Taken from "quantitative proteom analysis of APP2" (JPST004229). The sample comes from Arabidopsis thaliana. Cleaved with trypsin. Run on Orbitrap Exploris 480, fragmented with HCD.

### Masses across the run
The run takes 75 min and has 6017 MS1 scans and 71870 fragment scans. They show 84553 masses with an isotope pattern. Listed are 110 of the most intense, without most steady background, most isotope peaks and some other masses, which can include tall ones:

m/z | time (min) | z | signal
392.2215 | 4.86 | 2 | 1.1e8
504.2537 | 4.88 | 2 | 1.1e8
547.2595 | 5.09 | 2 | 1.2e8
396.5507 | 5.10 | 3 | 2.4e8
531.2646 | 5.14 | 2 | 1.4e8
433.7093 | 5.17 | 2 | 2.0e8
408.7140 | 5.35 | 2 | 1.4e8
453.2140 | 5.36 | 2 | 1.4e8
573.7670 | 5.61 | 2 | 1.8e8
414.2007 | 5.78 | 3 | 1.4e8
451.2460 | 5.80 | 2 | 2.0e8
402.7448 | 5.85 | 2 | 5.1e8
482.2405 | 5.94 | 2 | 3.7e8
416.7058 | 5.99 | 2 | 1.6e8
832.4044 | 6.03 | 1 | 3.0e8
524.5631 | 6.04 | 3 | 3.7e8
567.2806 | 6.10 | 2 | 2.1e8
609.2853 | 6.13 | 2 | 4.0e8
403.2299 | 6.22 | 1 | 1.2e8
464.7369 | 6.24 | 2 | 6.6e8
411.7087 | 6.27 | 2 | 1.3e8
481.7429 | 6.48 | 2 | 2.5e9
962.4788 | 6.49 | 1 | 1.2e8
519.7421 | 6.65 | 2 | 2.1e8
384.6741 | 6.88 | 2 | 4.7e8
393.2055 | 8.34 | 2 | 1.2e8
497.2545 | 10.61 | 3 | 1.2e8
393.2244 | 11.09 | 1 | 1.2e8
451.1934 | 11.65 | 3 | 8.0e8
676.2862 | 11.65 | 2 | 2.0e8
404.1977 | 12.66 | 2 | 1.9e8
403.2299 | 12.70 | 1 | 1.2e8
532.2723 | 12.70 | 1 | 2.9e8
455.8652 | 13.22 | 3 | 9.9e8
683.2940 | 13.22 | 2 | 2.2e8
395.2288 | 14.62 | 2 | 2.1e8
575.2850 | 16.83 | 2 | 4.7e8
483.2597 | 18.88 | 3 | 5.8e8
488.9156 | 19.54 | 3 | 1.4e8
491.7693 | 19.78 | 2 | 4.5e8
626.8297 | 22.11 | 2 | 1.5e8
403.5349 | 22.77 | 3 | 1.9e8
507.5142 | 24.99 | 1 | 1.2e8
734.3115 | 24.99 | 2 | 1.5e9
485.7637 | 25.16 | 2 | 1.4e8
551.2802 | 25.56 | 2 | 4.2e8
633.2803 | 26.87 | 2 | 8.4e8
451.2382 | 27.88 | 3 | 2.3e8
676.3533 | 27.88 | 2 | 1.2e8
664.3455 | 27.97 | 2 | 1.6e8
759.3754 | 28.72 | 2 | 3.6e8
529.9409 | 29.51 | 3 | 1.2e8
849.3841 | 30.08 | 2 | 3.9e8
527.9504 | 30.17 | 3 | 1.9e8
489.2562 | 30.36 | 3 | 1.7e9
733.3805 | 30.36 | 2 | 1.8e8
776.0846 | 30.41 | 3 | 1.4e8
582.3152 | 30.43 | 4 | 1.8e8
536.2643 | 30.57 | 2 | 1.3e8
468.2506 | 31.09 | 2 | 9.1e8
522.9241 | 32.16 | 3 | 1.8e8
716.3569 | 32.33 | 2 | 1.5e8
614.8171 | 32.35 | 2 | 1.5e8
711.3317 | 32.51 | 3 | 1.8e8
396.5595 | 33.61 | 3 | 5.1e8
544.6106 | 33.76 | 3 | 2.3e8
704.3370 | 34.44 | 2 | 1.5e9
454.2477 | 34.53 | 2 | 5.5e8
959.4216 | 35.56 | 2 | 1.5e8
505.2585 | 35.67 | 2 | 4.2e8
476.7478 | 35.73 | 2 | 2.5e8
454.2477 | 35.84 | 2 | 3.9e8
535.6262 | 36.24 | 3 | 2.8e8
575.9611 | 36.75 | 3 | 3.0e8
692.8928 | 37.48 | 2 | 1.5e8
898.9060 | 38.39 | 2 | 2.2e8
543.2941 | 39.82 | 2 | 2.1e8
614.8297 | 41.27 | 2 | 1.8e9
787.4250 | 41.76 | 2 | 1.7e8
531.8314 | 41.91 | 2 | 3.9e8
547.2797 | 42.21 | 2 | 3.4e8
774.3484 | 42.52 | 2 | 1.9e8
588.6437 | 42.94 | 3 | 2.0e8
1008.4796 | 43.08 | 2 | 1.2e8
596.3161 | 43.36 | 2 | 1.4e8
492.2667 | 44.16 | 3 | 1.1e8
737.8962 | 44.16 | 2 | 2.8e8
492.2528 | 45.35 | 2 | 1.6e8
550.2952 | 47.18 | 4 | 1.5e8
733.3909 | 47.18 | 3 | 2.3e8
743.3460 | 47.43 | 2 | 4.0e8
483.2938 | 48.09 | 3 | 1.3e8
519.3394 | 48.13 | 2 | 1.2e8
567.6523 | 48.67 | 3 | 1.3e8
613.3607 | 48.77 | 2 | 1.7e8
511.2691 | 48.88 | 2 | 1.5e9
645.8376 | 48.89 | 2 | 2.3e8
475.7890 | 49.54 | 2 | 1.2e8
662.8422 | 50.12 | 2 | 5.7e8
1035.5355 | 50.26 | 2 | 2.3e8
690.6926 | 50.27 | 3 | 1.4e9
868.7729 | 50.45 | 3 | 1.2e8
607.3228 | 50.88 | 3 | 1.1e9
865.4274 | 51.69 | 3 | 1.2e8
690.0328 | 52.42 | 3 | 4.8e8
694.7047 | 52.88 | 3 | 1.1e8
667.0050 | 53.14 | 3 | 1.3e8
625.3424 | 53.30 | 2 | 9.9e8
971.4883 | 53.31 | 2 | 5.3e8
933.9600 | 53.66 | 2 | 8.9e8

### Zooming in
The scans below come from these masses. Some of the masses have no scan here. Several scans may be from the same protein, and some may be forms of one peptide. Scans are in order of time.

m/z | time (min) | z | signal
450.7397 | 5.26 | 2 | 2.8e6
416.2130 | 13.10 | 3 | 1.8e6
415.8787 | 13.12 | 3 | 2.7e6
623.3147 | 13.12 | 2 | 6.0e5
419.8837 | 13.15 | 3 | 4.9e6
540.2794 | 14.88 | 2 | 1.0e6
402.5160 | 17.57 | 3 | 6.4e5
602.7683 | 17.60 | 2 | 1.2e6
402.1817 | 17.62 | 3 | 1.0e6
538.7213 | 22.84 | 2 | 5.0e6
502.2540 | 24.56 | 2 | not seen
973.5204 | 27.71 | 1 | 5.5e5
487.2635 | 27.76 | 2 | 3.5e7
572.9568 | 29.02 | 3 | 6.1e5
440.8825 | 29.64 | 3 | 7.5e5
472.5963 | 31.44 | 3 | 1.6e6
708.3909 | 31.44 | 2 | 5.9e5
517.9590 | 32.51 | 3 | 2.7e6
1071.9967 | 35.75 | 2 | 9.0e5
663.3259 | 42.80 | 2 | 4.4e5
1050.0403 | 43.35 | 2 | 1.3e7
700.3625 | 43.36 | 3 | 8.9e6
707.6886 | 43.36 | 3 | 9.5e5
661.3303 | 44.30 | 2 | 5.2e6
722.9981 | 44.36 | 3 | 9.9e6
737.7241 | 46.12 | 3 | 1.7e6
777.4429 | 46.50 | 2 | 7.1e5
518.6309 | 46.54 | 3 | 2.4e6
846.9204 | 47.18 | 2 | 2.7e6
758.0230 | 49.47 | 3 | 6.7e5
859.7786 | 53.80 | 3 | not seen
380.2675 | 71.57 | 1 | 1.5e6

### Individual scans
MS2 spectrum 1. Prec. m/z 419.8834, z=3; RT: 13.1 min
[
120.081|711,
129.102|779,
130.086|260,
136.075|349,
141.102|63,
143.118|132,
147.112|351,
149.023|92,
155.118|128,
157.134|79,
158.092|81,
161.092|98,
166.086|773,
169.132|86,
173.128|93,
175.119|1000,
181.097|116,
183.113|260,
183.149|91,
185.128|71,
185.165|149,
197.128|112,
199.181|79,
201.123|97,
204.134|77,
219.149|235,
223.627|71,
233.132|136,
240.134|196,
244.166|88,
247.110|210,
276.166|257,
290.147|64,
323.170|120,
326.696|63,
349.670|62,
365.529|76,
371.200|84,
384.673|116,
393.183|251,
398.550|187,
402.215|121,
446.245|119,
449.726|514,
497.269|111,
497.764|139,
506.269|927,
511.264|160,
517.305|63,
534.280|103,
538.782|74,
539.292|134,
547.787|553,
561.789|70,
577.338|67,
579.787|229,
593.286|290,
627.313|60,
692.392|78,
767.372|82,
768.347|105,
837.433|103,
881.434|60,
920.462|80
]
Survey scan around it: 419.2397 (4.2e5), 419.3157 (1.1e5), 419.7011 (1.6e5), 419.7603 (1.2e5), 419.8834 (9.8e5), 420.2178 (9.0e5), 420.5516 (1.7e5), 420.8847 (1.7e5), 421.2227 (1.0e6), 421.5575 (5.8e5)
Ion assignments:
  175.119 y1 +R
  290.147 y2 +D
  446.245 y3 +R
  223.627 y3^2
  349.670 y5^2 +HD
  393.183 y6^2 +S
  449.726 y7^2 +L
  506.269 y8^2 +I
  579.787 y9^2 +M[Oxidation]
  247.110 b2 +VM[Oxidation]
  158.092 y1-NH3
  384.673 y6-NH3^2
  497.269 y8-H2O^2
  547.787 y9-CH4SO^2
  183.113 b2-CH4SO
  398.550 p-CH4SO^3
Candidate: VM[Oxidation]ILSHDRDR (99%)
Source protein: Small ribosomal subunit protein bS1c (RPS1, Q93VC7)

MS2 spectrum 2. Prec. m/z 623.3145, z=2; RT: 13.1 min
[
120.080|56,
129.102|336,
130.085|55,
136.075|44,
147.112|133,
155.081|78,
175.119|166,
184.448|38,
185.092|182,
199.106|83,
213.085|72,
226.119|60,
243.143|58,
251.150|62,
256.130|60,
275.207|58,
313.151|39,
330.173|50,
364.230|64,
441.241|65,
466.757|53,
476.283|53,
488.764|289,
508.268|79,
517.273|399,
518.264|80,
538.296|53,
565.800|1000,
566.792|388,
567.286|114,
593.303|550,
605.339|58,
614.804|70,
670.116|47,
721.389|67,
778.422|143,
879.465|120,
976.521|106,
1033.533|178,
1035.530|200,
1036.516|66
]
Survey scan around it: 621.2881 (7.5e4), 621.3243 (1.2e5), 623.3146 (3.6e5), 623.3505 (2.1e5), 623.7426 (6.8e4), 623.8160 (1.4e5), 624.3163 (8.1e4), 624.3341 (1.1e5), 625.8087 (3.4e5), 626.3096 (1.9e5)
Ion assignments:
  175.119 y1 +R
  593.303 y5
  721.389 y6 +K
  778.422 y7 +G
  879.465 y8 +T
  976.521 y9 +P
  488.764 y9^2
  1033.533 y10 +G
  517.273 y10^2
  565.800 y11^2 +P
  213.085 b2 +DP
  508.268 y10-H2O^2
  185.092 a2
  614.804 p-NH3^2
  155.081 internal PG
  199.106 internal PT
  256.130 internal GPT
  313.151 internal GPTG
  538.296 internal PGPTGK
  136.075 immonium Y
Candidate: DPGPTGKPYSAR (99%)
Source protein: Fructose-1,6-bisphosphatase 1, chloroplastic (CFBP1, P25851)

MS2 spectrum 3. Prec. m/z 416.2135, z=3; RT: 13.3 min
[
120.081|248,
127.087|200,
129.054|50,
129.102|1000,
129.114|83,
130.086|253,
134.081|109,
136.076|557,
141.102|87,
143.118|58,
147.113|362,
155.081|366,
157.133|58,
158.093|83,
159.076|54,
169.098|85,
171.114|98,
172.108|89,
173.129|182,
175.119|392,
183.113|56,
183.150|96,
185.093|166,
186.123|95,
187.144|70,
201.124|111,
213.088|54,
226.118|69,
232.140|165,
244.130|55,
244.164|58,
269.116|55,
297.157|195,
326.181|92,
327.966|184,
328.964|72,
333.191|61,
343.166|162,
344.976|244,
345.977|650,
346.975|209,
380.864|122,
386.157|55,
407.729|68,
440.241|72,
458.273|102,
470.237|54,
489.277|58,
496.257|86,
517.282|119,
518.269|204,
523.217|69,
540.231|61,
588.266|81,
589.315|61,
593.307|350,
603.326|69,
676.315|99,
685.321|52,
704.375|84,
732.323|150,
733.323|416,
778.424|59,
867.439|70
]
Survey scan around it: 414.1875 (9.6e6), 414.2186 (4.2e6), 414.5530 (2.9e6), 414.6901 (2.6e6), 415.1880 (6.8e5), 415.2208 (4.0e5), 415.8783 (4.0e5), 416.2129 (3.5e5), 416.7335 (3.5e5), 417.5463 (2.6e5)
Ion assignments:
  175.119 y1 +R
  333.191 y3 +SA
  496.257 y4 +Y
  593.307 y5 +P
  297.157 y5^2
  778.424 y7 +GK
  440.241 y8^2 +T
  326.181 y9^3 +P
  517.282 y10^2 +G
  213.088 b2 +DP
  158.093 y1-NH3
  704.375 y6-NH3
  185.093 a2
  129.114 immonium R
  136.076 immonium Y
Candidate: DPGPTGKPYSAR as its M+1 isotope (99%)
Source protein: Fructose-1,6-bisphosphatase 1, chloroplastic (CFBP1, P25851)

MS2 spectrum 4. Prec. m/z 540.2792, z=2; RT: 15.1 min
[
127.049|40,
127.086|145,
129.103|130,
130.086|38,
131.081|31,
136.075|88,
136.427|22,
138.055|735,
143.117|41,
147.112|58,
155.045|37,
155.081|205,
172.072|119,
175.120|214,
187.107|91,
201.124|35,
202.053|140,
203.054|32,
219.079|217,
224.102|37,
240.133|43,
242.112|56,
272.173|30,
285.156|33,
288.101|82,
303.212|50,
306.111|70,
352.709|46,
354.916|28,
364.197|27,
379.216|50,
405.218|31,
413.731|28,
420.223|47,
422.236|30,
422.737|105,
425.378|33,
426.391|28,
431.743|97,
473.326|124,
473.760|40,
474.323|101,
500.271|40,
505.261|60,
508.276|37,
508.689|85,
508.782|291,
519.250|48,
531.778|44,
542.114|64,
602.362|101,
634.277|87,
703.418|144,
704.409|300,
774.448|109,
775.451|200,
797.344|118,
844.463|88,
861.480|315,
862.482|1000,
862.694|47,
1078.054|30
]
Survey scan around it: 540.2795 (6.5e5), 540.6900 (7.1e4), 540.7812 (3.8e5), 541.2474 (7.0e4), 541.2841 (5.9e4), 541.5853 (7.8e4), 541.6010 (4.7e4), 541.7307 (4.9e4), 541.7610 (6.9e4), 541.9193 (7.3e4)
Ion assignments: no assignments
Candidate: unassigned

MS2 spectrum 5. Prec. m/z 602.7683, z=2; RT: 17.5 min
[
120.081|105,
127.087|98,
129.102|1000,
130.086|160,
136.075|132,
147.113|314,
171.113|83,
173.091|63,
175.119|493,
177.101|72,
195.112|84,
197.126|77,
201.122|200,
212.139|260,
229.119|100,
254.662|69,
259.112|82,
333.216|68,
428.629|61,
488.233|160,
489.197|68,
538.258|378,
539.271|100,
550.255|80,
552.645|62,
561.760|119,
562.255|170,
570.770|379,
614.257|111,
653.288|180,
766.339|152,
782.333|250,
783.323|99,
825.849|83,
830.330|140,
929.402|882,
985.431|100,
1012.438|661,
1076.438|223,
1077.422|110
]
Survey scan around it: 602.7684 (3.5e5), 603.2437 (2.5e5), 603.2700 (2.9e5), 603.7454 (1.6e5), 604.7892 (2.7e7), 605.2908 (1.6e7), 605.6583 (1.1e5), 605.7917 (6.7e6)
Ion assignments:
  175.119 y1 +R
  538.258 y4 +AYE
  653.288 y5 +D
  782.333 y6 +E
  929.402 y7 +F
  1076.438 y8 +M[Oxidation]
  1012.438 y8-CH4SO
  212.139 b2-CH4SO
  259.112 b2-NH3
  570.770 p-CH4SO^2
  120.081 immonium F
  136.075 immonium Y
Candidate: KM[Oxidation]FEDAYER (99%)
Source protein: Small ribosomal subunit protein bS1c (RPS1, Q93VC7)

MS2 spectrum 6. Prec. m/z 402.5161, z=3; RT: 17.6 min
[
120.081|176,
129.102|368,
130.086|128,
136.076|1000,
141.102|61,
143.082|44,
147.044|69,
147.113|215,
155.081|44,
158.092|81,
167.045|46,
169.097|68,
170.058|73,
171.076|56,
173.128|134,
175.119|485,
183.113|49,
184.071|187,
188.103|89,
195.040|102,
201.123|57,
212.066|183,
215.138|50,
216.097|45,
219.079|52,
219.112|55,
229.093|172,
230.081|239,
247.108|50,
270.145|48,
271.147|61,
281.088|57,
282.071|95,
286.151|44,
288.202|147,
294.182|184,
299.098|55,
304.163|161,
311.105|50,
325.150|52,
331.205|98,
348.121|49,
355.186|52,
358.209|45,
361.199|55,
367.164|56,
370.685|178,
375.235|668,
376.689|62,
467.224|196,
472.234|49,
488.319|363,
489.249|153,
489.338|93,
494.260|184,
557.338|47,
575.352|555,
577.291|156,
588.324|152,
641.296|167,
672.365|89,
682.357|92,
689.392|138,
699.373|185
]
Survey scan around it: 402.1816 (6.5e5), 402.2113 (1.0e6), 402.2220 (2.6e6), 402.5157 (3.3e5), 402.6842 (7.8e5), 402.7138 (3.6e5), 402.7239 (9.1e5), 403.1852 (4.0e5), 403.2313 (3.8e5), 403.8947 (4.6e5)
Ion assignments:
  175.119 y1 +R
  304.163 y2 +E
  467.224 y3 +Y
  158.092 y1-NH3
  286.151 y2-H2O
  120.081 immonium F
  136.076 immonium Y
Candidate: KM[Oxidation]FEDAYER as its M+1 isotope (40%) or anything else (60%)
Source protein: Small ribosomal subunit protein bS1c (RPS1, Q93VC7), if the peptide is right

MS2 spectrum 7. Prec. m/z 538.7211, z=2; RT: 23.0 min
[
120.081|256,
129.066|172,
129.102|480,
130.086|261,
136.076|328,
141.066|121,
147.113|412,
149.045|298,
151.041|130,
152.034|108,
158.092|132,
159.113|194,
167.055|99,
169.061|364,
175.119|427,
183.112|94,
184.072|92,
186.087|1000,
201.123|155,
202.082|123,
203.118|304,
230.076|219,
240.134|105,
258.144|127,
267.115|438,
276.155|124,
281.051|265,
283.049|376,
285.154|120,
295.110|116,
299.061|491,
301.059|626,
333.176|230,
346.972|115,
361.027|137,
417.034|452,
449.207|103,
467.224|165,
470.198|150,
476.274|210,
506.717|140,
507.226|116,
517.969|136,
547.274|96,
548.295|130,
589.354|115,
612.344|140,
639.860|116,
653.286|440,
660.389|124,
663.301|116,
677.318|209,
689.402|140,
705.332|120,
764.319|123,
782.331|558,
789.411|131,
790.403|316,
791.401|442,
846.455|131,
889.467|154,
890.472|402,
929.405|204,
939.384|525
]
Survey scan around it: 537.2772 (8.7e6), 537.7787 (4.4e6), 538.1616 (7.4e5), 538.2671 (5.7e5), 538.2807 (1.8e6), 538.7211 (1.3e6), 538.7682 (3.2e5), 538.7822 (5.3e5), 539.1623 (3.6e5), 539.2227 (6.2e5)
Against scan 5, this peptide measures about 128.09 Da lighter. The peaks in common include scan 5's y1, y5, y6 and y7.
Ion assignments:
  175.119 y1 +R
  467.224 y3 +YE
  653.286 y5 +DA
  782.331 y6 +E
  929.405 y7 +F
  295.110 b2 +M[Oxidation]F
  158.092 y1-NH3
  764.319 y6-H2O
  267.115 a2
  506.717 p-CH4SO^2
  120.081 immonium F
  136.076 immonium Y
Candidate: M[Oxidation]FEDAYER (99%)
Source protein: Small ribosomal subunit protein bS1c (RPS1, Q93VC7)
Probable co-eluting peptide: NDGEAISIEK [z=2] - y1 147.113, b2 230.076, y2 276.155, y4 476.274, y5 589.354, y6 660.389, y8 846.455

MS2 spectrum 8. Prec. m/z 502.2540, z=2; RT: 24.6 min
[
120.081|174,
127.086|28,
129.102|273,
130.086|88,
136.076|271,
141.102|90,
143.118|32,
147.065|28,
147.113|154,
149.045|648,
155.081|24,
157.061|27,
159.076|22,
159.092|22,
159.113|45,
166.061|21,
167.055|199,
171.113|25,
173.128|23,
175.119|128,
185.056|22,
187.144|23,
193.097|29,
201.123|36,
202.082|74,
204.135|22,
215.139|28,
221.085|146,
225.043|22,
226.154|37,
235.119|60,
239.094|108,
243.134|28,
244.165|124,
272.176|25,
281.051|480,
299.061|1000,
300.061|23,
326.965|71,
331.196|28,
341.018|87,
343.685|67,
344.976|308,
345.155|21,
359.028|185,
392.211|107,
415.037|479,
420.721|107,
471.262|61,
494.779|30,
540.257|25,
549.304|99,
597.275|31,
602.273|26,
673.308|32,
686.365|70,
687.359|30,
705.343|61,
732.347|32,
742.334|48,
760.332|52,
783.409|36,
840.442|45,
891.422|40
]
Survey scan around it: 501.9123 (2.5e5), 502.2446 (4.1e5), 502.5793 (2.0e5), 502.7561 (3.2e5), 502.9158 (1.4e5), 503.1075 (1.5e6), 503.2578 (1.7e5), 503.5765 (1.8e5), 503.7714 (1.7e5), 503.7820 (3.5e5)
Ion assignments:
  147.113 y1 +K
  244.165 y2 +P
  331.196 y3 +S
  549.304 y5 +FA
  686.365 y6 +H
  343.685 y6^2
  783.409 y7 +P
  392.211 y7^2
  840.442 y8 +G
  420.721 y8^2
  602.273 b5
  673.308 b6 +A
  760.332 b7 +S
  129.102 y1-H2O
  130.086 y1-NH3
  226.154 y2-H2O
  742.334 b7-H2O
  193.097 a2
  732.347 a7
  540.257 internal PHFAS
  120.081 immonium F
  136.076 immonium Y
Candidate: YGPHFASPK (99%)
Source protein: Glutathione S-transferase F9 (GSTF9, O80852)

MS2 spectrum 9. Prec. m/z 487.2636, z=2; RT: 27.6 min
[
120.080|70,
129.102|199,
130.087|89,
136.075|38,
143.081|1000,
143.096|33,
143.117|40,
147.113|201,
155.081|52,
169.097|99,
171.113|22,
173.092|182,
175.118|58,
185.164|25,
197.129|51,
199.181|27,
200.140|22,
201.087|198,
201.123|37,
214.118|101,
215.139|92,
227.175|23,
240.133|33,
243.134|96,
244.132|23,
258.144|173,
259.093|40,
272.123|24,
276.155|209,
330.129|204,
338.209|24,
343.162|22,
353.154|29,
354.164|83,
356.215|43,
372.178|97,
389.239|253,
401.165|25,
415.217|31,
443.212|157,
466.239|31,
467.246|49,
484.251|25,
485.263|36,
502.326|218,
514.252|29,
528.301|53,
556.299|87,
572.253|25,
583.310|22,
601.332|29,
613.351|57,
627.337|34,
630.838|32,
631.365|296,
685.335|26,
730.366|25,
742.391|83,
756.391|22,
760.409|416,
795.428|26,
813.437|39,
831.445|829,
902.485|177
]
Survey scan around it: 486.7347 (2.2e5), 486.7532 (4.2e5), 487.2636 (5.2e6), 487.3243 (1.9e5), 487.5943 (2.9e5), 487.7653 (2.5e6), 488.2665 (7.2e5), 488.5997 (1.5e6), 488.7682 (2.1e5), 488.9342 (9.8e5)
Ion assignments:
  147.113 y1 +K
  276.155 y2 +E
  389.239 y3 +L
  502.326 y4 +L
  631.365 y5 +E
  760.409 y6 +E
  831.445 y7 +A
  902.485 y8 +A
  143.081 b2 +AA
  214.118 b3 +A
  343.162 b4 +E
  129.102 y1-H2O
  130.087 y1-NH3
  258.144 y2-H2O
  613.351 y5-H2O
  742.391 y6-H2O
  813.437 y7-H2O
  173.092 internal AE-CO
  199.181 internal LL-CO
  201.087 internal AE
  215.139 internal EL-CO
  227.175 internal LL
  243.134 internal EL
  259.093 internal EE
  272.123 internal AAE
  330.129 internal AEE
  338.209 internal ELL-H2O
  354.164 internal EEL-H2O
  356.215 internal ELL
  372.178 internal EEL
  401.165 internal AAEE
  443.212 internal AEEL
  485.263 internal EELL
Candidate: AAAEELLEK (99%)
Source protein: Small ribosomal subunit protein bS1c (RPS1, Q93VC7)

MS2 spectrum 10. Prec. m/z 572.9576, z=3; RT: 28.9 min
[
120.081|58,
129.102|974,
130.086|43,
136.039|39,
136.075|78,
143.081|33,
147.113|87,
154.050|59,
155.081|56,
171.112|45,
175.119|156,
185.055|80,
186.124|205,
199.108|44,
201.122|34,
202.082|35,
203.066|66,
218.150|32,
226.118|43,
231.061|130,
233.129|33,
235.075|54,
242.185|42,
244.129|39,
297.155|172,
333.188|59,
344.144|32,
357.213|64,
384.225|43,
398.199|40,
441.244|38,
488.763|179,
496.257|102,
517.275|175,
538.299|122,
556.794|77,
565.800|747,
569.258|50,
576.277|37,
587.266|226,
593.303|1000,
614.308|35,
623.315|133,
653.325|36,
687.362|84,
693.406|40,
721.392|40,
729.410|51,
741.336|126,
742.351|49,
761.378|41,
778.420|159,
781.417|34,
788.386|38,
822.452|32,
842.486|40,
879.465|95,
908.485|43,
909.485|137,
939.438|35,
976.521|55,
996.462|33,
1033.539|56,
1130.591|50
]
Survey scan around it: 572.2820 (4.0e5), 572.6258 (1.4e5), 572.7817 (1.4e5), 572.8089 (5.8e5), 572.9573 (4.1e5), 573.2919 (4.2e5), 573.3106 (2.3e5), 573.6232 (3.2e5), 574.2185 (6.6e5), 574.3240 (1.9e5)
Relative to scan 2, the neutral mass is about 471.24 Da heavier. Shared peaks include that scan's y6, y7, y8, y9, y9^2, y10, y10^2 and y11^2.
Ion assignments:
  175.119 y1 +R
  333.188 y3 +SA
  593.303 y5 +PY
  297.155 y5^2
  721.392 y6 +K
  778.420 y7 +G
  879.465 y8 +T
  976.521 y9 +P
  488.763 y9^2
  1033.539 y10 +G
  517.275 y10^2
  1130.591 y11 +P
  565.800 y11^2
  623.315 y12^2 +D
  687.362 y13^2 +K
  231.061 b2 +DD
  344.144 b3 +L
  587.266 b5 +KD
  741.336 b7 +PG
  939.438 b9 +PT
  996.462 b10 +G
  576.277 y5-NH3
  556.794 y11-H2O^2
  614.308 y12-H2O^2
  569.258 b5-H2O
  203.066 a2
  155.081 internal PG
  171.112 internal PT-CO
  186.124 internal GK
  199.108 internal PT
  242.185 internal LK
  244.129 internal KD
  357.213 internal DLK
  384.225 internal PTGK
  538.299 internal PGPTGK
  136.075 immonium Y
Candidate: DDLKDPGPTGKPYSAR (99%)
Source protein: Fructose-1,6-bisphosphatase 1, chloroplastic (CFBP1, P25851)

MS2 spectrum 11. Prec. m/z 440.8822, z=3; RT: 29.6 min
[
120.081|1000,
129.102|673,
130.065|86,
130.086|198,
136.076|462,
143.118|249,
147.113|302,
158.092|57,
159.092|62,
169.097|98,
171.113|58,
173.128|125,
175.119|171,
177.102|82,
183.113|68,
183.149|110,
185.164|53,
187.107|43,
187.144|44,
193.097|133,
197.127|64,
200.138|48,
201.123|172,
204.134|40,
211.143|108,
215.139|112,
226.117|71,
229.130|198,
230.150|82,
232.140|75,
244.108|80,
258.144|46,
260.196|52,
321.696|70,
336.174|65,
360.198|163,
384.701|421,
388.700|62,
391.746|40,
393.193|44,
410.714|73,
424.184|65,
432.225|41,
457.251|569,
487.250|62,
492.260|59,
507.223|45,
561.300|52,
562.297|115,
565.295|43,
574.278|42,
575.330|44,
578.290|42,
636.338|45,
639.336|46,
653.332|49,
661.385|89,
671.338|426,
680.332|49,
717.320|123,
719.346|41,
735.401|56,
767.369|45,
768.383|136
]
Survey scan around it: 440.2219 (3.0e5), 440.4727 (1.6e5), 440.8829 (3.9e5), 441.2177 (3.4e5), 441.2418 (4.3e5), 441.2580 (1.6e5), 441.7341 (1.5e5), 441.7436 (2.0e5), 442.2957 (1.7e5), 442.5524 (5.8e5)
Ion assignments:
  175.119 y1 +R
  232.140 y2 +G
  360.198 y3 +Q
  457.251 y4 +P
  229.130 y4^2
  719.346 y6 +DF
  230.150 b2 +TK
  717.320 b6
  158.092 y1-NH3
  424.184 b7-NH3^2
  120.081 immonium F
  159.092 immonium W
Candidate: TKGWEDFPQGR (99%)
Source protein: Methylenetetrahydrofolate reductase (NADH) 2 (MTHFR2, O80585)

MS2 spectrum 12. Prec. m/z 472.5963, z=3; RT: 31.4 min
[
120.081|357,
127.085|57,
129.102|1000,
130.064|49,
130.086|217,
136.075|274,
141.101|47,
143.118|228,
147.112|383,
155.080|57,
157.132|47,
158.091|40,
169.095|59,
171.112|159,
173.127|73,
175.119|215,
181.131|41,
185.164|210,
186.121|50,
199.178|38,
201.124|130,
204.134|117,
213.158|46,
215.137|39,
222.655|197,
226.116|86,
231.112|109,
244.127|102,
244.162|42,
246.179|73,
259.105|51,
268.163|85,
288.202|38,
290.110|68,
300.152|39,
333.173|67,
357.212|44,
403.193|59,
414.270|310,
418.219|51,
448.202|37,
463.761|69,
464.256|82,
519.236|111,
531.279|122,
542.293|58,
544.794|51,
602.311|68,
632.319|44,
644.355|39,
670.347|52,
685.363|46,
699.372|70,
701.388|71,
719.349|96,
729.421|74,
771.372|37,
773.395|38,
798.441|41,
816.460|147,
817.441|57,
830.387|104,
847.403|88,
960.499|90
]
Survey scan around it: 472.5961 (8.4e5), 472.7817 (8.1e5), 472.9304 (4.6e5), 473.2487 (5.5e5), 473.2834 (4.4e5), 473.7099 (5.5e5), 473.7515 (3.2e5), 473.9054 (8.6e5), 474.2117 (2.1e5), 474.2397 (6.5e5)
Ion assignments:
  147.112 y1 +K
  204.134 y2 +G
  333.173 y3 +E
  448.202 y4 +D
  519.236 y5 +A
  632.319 y6 +L
  719.349 y7 +S
  847.403 y8 +Q
  960.499 y9 +I
  544.794 y10^2 +K
  602.311 y11^2 +D
  213.158 b2 +VI
  542.293 b10^2
  129.102 y1-H2O
  130.086 y1-NH3
  186.121 y2-H2O
  830.387 y8-NH3
  185.164 a2
  300.152 internal LAD
  357.212 internal IDK
Candidate: VIDKIQSLADEGK (99%)
Source protein: Methylenetetrahydrofolate reductase (NADH) 2 (MTHFR2, O80585)

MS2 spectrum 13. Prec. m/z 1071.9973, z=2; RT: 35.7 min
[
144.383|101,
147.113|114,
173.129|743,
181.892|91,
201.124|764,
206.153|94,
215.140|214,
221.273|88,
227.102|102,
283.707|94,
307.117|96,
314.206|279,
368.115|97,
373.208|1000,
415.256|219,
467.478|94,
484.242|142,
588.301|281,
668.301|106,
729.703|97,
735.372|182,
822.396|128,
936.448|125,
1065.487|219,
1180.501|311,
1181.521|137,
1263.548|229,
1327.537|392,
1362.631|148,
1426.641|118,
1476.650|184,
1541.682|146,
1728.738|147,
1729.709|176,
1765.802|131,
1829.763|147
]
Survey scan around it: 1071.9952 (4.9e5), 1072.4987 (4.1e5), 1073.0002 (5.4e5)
Ion assignments:
  147.113 y1 +K
  373.208 y3 +PE
  588.301 y5 +SQ
  735.372 y6 +F
  822.396 y7 +S
  936.448 y8 +N
  1065.487 y9 +E
  1180.501 y10 +D
  1327.537 y11 +M[Oxidation]
  1426.641 y12 +V
  1728.738 y15 +STN
  1829.763 y16 +T
  201.124 b2 +TV
  314.206 b3 +L
  415.256 b4 +T
  484.242 y4-NH3
  1263.548 y11-CH4SO
  1476.650 y13-CH4SO
  173.129 a2
  215.140 internal LT
  227.102 internal PE
Candidate: TVLTSTNVM[Oxidation]DENSFSQPEK (99%)
Source protein: Alpha-L-arabinofuranosidase 1 (ASD1, Q9SG80)

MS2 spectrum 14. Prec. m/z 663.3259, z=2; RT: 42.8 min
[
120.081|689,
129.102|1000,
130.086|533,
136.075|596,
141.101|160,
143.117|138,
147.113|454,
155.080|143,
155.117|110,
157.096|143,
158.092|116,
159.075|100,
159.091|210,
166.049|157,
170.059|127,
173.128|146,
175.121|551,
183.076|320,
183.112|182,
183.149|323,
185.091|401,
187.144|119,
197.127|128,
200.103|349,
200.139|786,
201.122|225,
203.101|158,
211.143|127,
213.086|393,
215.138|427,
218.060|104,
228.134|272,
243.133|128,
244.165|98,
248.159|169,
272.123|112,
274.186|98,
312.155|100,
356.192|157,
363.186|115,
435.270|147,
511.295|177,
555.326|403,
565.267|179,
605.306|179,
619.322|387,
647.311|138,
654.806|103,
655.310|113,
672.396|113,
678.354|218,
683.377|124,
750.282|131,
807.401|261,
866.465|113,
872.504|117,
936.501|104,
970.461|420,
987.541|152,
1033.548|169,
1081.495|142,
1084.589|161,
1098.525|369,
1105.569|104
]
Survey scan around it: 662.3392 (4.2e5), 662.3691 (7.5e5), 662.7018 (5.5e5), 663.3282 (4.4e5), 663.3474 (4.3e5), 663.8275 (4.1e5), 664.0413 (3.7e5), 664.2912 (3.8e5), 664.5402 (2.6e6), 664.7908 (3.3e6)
Ion assignments:
  175.121 y1 +R
  565.267 y4 +AW[Trp->Kynurenin]E
  678.354 y5 +L
  807.401 y6 +E
  970.461 y7 +Y
  1098.525 y8 +Q
  228.134 b2 +NI
  356.192 b3 +Q
  158.092 y1-NH3
  1081.495 y8-NH3
  200.139 a2
  654.806 p-NH3^2
  136.075 immonium Y
  159.091 immonium W
  655.310 p-NH3^2 iso1
Candidate: NIQYELAW[Trp->Kynurenin]ER (85%) or anything else (15%)
Source protein: Small ribosomal subunit protein bS1c (RPS1, Q93VC7)

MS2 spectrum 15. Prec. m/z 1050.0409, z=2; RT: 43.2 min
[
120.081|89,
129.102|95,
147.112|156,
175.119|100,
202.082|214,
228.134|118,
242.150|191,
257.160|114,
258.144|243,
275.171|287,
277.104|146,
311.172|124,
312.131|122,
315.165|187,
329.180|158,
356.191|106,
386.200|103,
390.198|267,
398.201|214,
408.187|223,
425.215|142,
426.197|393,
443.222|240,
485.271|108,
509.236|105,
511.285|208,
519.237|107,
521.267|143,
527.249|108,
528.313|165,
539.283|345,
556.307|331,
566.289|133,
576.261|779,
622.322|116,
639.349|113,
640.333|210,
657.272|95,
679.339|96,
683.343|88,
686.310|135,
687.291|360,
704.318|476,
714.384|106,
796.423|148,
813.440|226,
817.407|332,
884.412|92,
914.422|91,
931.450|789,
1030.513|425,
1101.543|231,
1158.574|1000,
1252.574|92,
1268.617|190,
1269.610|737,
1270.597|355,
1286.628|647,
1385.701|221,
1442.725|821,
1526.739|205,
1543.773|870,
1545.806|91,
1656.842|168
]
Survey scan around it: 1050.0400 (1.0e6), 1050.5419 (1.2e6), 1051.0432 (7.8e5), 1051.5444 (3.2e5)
Ion assignments:
  147.112 y1 +K
  275.171 y2 +Q
  390.198 y3 +D
  519.237 y4 +E
  576.261 y5 +G
  704.318 y6 +Q
  817.407 y7 +I
  931.450 y8 +N
  1030.513 y9 +V
  1101.543 y10 +A
  1158.574 y11 +G
  1286.628 y12 +Q
  1385.701 y13 +V
  1442.725 y14 +G
  1543.773 y15 +T
  1656.842 y16 +L
  242.150 b3 +AGI
  329.180 b4 +S
  443.222 b5 +N
  556.307 b6 +L
  714.384 b8 +TG
  813.440 b9 +V
  129.102 y1-H2O
  257.160 y2-H2O
  258.144 y2-NH3
  686.310 y6-H2O
  687.291 y6-NH3
  914.422 y8-NH3
  1268.617 y12-H2O
  1269.610 y12-NH3
  1526.739 y15-NH3
  311.172 b4-H2O
  425.215 b5-H2O
  426.197 b5-NH3
  539.283 b6-NH3
  639.349 b7-H2O
  640.333 b7-NH3
  796.423 b9-NH3
  528.313 a6
  202.082 internal SN
  228.134 internal NL
  315.165 internal ISN
  356.191 internal NIQ
  386.200 internal NLTG
Candidate: AGISNLTGVQGAVNIQGEDQK (99%)
Source protein: Fructose-1,6-bisphosphatase 1, chloroplastic (CFBP1, P25851)

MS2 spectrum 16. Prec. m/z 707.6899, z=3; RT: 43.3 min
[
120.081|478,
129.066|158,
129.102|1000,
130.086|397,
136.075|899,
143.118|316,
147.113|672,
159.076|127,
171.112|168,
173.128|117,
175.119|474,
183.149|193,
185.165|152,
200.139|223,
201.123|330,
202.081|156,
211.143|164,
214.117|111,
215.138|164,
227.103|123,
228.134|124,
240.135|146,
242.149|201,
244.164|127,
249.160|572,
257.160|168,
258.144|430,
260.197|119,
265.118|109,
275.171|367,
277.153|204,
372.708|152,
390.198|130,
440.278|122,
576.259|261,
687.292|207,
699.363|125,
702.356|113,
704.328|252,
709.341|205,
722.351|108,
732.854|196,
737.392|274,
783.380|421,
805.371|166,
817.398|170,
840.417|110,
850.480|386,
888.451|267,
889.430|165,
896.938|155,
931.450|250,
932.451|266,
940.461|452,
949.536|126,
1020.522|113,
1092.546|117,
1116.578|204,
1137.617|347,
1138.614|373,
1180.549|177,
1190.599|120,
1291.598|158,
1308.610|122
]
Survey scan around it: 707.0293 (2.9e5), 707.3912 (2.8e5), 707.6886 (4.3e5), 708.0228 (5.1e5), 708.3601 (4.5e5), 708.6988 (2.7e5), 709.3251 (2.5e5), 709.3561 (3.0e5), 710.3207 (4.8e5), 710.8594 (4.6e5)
Ion assignments: no assignments
Candidate: no reliable match

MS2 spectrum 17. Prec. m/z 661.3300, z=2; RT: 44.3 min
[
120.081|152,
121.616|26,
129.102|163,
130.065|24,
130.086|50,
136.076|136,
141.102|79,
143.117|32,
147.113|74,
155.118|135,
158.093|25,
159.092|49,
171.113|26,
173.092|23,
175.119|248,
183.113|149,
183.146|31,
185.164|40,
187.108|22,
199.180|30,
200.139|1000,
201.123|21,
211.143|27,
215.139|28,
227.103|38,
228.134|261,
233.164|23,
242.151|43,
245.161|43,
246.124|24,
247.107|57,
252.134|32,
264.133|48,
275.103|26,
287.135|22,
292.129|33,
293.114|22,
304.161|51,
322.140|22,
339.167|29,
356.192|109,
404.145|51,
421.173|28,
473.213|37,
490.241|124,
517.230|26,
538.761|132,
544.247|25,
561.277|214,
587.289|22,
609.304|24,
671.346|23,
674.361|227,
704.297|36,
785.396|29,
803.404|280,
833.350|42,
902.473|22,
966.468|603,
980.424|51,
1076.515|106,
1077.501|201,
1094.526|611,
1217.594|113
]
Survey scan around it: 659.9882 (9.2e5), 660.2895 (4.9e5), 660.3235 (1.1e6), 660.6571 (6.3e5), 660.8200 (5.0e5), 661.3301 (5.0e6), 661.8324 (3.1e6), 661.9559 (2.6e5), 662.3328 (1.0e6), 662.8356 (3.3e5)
Compared with scan 14, the neutral mass is about 3.99 Da lighter. The peaks in common include that scan's b2, b3 and y1. Shifted by that mass: that scan's y4 to 561.277, y5 to 674.361, y6 to 803.404, y7 to 966.468, y8 to 1094.526.
Ion assignments:
  175.119 y1 +R
  304.161 y2 +E
  490.241 y3 +W
  561.277 y4 +A
  674.361 y5 +L
  803.404 y6 +E
  966.468 y7 +Y
  1094.526 y8 +Q
  228.134 b2 +NI
  356.192 b3 +Q
  158.093 y1-NH3
  287.135 y2-NH3
  473.213 y3-NH3
  544.247 y4-NH3
  785.396 y6-H2O
  1076.515 y8-H2O
  1077.501 y8-NH3
  538.761 y8-H2O^2
  339.167 b3-NH3
  200.139 a2
  242.151 internal IQ
  264.133 internal QY-CO
  275.103 internal YE-H2O
  292.129 internal QY
  293.114 internal YE
  421.173 internal QYE
  136.076 immonium Y
  159.092 immonium W
Candidate: NIQYELAWER (99%)
Source protein: Small ribosomal subunit protein bS1c (RPS1, Q93VC7)

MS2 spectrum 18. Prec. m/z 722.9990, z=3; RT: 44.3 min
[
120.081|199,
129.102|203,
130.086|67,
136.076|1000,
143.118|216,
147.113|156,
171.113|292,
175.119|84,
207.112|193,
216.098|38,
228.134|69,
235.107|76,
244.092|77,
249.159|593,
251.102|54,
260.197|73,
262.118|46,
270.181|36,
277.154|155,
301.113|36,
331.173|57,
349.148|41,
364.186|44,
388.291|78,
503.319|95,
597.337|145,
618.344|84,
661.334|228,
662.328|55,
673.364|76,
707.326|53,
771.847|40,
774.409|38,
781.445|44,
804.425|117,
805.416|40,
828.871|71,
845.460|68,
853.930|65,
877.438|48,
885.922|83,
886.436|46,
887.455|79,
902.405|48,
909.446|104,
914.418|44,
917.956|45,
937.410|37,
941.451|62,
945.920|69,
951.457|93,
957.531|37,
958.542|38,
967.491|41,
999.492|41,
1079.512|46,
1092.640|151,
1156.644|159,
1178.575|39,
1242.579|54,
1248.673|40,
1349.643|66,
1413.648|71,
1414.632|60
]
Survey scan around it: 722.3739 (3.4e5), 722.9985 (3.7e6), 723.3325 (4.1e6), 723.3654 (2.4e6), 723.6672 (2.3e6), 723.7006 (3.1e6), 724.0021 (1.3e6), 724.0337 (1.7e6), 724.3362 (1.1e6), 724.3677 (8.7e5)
Ion assignments:
  147.113 y1 +K
  260.197 y2 +L
  388.291 y3 +K
  503.319 y4 +D
  618.344 y5 +D
  804.425 y6 +W
  951.457 y7 +M[Oxidation]
  1079.512 y8 +Q
  1242.579 y9 +Y
  1413.648 y11 +GN
  707.326 y11^2
  771.847 y12^2 +E
  828.871 y13^2 +N
  902.405 y14^2 +F
  945.920 y15^2 +S
  277.154 b2 +IY
  364.186 b3 +S
  129.102 y1-H2O
  130.086 y1-NH3
  887.455 y7-CH4SO
  1178.575 y9-CH4SO
  1349.643 y11-CH4SO
  937.410 y15-NH3^2
  249.159 a2
  207.112 internal SF-CO
  216.098 internal NE-CO
  235.107 internal SF
  244.092 internal NE
  251.102 internal YS
  262.118 internal FN
  301.113 internal NEG
  349.148 internal SFN
  120.081 immonium F
  136.076 immonium Y
Candidate: IYSFNEGNYQM[Oxidation]WDDKLK (99%)
Source protein: Fructose-1,6-bisphosphatase 1, chloroplastic (CFBP1, P25851)
Probable co-eluting peptide: VAVQM[Oxidation]NDTHPTLAIPELM[Oxidation]R [z=3] - b2 171.113, y1 175.119, b3 270.181, y5 661.334, y8 958.542, y10 1156.644

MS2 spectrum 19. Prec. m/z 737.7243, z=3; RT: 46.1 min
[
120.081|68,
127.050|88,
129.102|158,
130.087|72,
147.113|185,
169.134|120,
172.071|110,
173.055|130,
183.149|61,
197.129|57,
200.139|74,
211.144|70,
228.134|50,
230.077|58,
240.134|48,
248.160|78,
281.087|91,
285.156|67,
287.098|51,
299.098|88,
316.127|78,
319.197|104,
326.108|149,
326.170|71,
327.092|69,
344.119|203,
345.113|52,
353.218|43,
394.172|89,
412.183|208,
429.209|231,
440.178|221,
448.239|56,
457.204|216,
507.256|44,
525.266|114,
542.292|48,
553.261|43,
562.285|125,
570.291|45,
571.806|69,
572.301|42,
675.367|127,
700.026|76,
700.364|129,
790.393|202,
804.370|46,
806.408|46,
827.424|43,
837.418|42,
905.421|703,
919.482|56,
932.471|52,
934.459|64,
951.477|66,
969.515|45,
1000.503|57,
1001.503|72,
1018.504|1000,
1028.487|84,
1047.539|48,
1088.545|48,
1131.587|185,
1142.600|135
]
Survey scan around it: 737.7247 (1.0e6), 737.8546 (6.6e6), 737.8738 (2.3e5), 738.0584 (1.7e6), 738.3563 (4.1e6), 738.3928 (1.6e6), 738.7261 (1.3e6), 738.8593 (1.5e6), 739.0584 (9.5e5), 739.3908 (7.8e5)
Ion assignments:
  147.113 y1 +K
  804.370 y7
  932.471 y8 +K
  1142.600 y10 +PI
  571.806 y10^2
  837.418 y15^2
  951.477 y17^2 +EV
  700.026 y19^3 +PV
  211.144 b2 +IP
  827.424 b8
  129.102 y1-H2O
  130.087 y1-NH3
  394.172 y7-NH3^2
  919.482 y17-CH4SO^2
  183.149 a2
  700.364 y19^3 iso1
Candidate: IPVEVM[Oxidation]AALEPIKDNEEAVK (90%)
Source protein: Methylenetetrahydrofolate reductase (NADH) 2 (MTHFR2, O80585)
Probable co-eluting peptide: GDGNILDDLNEATK [z=2] - b2 173.055, b3 230.077, y2 248.160, y3 319.197, b4 344.119, y4 448.239, b5 457.204, y5 562.285, b6 570.291, y6 675.367, y7 790.393, y8 905.421, y9 1018.504, y10 1131.587

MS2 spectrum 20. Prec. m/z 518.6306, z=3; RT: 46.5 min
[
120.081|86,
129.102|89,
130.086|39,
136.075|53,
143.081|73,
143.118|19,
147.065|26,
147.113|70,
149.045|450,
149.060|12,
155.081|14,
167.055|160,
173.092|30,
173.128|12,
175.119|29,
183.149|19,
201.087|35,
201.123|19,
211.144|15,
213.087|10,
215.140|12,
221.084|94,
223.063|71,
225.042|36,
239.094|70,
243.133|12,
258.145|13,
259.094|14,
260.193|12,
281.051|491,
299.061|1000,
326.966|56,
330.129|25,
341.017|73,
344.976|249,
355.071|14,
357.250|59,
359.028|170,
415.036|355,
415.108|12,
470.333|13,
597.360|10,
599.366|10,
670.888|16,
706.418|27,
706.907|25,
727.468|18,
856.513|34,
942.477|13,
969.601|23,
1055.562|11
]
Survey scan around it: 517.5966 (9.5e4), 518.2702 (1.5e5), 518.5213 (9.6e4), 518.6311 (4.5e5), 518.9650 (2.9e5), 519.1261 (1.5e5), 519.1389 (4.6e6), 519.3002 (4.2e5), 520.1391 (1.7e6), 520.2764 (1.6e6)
Against scan 9, this peptide measures about 580.36 Da heavier. Shared peaks include that scan's b2 and y1. Shifted by that mass: that scan's y2 to 856.513 (y7 here), y3 to 969.601 (y8 here).
Ion assignments:
  147.113 y1 +K
  260.193 y2 +L
  357.250 y3 +P
  470.333 y4 +I
  727.468 y6 +KE
  856.513 y7 +E
  969.601 y8 +L
  670.888 y11^2 +EEL
  143.081 b2 +AA
  129.102 y1-H2O
  130.086 y1-NH3
  597.360 y10-H2O^2
Candidate: AAAEELLEKEIPLK (90%)
Source protein: Small ribosomal subunit protein bS1c (RPS1, Q93VC7)

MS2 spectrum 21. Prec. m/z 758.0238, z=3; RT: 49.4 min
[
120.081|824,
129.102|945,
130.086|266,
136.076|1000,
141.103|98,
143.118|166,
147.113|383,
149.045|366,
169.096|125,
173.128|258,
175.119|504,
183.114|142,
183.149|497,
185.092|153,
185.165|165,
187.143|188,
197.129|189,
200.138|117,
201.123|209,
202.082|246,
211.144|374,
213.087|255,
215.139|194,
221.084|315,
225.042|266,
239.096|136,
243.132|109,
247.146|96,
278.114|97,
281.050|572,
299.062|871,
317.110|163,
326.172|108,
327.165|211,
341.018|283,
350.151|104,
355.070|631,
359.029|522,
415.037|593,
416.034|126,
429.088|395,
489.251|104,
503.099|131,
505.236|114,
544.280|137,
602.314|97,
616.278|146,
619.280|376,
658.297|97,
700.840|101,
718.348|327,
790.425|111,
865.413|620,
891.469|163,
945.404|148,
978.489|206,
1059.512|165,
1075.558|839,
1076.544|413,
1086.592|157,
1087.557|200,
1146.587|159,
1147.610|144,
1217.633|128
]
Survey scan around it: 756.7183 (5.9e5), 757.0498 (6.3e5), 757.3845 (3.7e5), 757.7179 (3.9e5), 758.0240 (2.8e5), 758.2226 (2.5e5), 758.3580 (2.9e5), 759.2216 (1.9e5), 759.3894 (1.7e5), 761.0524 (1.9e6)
Ion assignments:
  175.119 y1 +R
  505.236 y4 +TND
  619.280 y5 +N
  718.348 y6 +V
  865.413 y7 +F
  978.489 y8 +L
  1075.558 y9 +P
  1146.587 y10 +A
  202.082 b2 +NS
  317.110 b3 +D
  658.297 b6 +IVE
  945.404 b9-H2O
  120.081 immonium F
  136.076 immonium Y
Candidate: NSDIVEM[Oxidation]ASYAPLFVNTNDR (99%)
Source protein: Alpha-L-arabinofuranosidase 1 (ASD1, Q9SG80)

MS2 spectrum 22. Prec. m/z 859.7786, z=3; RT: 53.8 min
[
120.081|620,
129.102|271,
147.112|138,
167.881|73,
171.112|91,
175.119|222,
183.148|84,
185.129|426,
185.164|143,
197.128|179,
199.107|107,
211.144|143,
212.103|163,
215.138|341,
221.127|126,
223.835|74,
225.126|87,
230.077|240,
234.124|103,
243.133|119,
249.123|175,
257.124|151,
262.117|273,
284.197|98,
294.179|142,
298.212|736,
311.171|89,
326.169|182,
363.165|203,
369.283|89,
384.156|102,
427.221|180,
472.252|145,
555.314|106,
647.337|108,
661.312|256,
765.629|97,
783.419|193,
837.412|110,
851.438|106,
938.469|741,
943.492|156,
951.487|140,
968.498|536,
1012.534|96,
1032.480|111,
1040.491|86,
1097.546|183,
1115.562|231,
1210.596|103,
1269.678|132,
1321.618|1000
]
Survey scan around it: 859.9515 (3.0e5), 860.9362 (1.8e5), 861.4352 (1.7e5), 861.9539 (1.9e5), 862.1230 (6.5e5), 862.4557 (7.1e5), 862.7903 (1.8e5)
Ion assignments: no assignments
Candidate: unassigned

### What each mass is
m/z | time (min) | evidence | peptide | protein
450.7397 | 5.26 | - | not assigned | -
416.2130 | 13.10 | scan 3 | DPGPTGKPYSAR as its M+1 isotope | CFBP1
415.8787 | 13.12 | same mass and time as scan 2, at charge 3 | DPGPTGKPYSAR | CFBP1
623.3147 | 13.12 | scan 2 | DPGPTGKPYSAR | CFBP1
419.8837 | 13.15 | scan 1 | VM[Oxidation]ILSHDRDR | RPS1
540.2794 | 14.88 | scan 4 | not assigned | -
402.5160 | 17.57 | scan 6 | KM[Oxidation]FEDAYER as its M+1 isotope (only a guess) | RPS1, if the peptide is right
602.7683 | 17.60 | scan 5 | KM[Oxidation]FEDAYER | RPS1
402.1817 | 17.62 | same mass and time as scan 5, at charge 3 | KM[Oxidation]FEDAYER | RPS1
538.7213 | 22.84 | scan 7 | M[Oxidation]FEDAYER | RPS1
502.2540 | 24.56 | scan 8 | YGPHFASPK | GSTF9
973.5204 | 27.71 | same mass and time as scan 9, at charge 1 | AAAEELLEK | RPS1
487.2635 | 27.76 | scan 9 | AAAEELLEK | RPS1
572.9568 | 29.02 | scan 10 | DDLKDPGPTGKPYSAR | CFBP1
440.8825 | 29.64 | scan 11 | TKGWEDFPQGR | MTHFR2
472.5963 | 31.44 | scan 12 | VIDKIQSLADEGK | MTHFR2
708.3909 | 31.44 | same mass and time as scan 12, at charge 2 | VIDKIQSLADEGK | MTHFR2
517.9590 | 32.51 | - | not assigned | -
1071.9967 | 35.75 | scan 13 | TVLTSTNVM[Oxidation]DENSFSQPEK | ASD1
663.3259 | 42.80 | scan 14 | NIQYELAW[Trp->Kynurenin]ER | RPS1
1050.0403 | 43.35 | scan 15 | AGISNLTGVQGAVNIQGEDQK | CFBP1
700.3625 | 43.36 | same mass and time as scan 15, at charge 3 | AGISNLTGVQGAVNIQGEDQK | CFBP1
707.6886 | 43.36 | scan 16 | not assigned | -
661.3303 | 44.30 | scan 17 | NIQYELAWER | RPS1
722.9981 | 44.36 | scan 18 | IYSFNEGNYQM[Oxidation]WDDKLK | CFBP1
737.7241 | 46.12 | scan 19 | IPVEVM[Oxidation]AALEPIKDNEEAVK | MTHFR2
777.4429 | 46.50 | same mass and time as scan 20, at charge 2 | AAAEELLEKEIPLK | RPS1
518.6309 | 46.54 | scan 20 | AAAEELLEKEIPLK | RPS1
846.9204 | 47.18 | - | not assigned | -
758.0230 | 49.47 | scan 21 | NSDIVEM[Oxidation]ASYAPLFVNTNDR | ASD1
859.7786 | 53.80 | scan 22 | not assigned | -
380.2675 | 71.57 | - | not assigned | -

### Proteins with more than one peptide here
- Scans 1, 5, 7, 9, 14, 17 and 20: 6 peptides of Small ribosomal subunit protein bS1c (RPS1, Q93VC7). These scans cover residues 61-69, 170-179, 222-235 and 315-324 of its 416 residues. Scan 6 may belong here too.
- Scans 2, 3, 10, 15 and 18: 4 peptides of Fructose-1,6-bisphosphatase 1, chloroplastic (CFBP1, P25851). These scans cover residues 121-141, 293-309 and 313-328 of its 417 residues.
- Scans 11, 12 and 19: 3 peptides of Methylenetetrahydrofolate reductase (NADH) 2 (MTHFR2, O80585). These scans cover residues 3-15, 241-260 and 343-353 of its 594 residues.
- Scans 13 and 21: 2 peptides of Alpha-L-arabinofuranosidase 1 (ASD1, Q9SG80). These scans cover residues 494-513 and 608-626 of its 678 residues.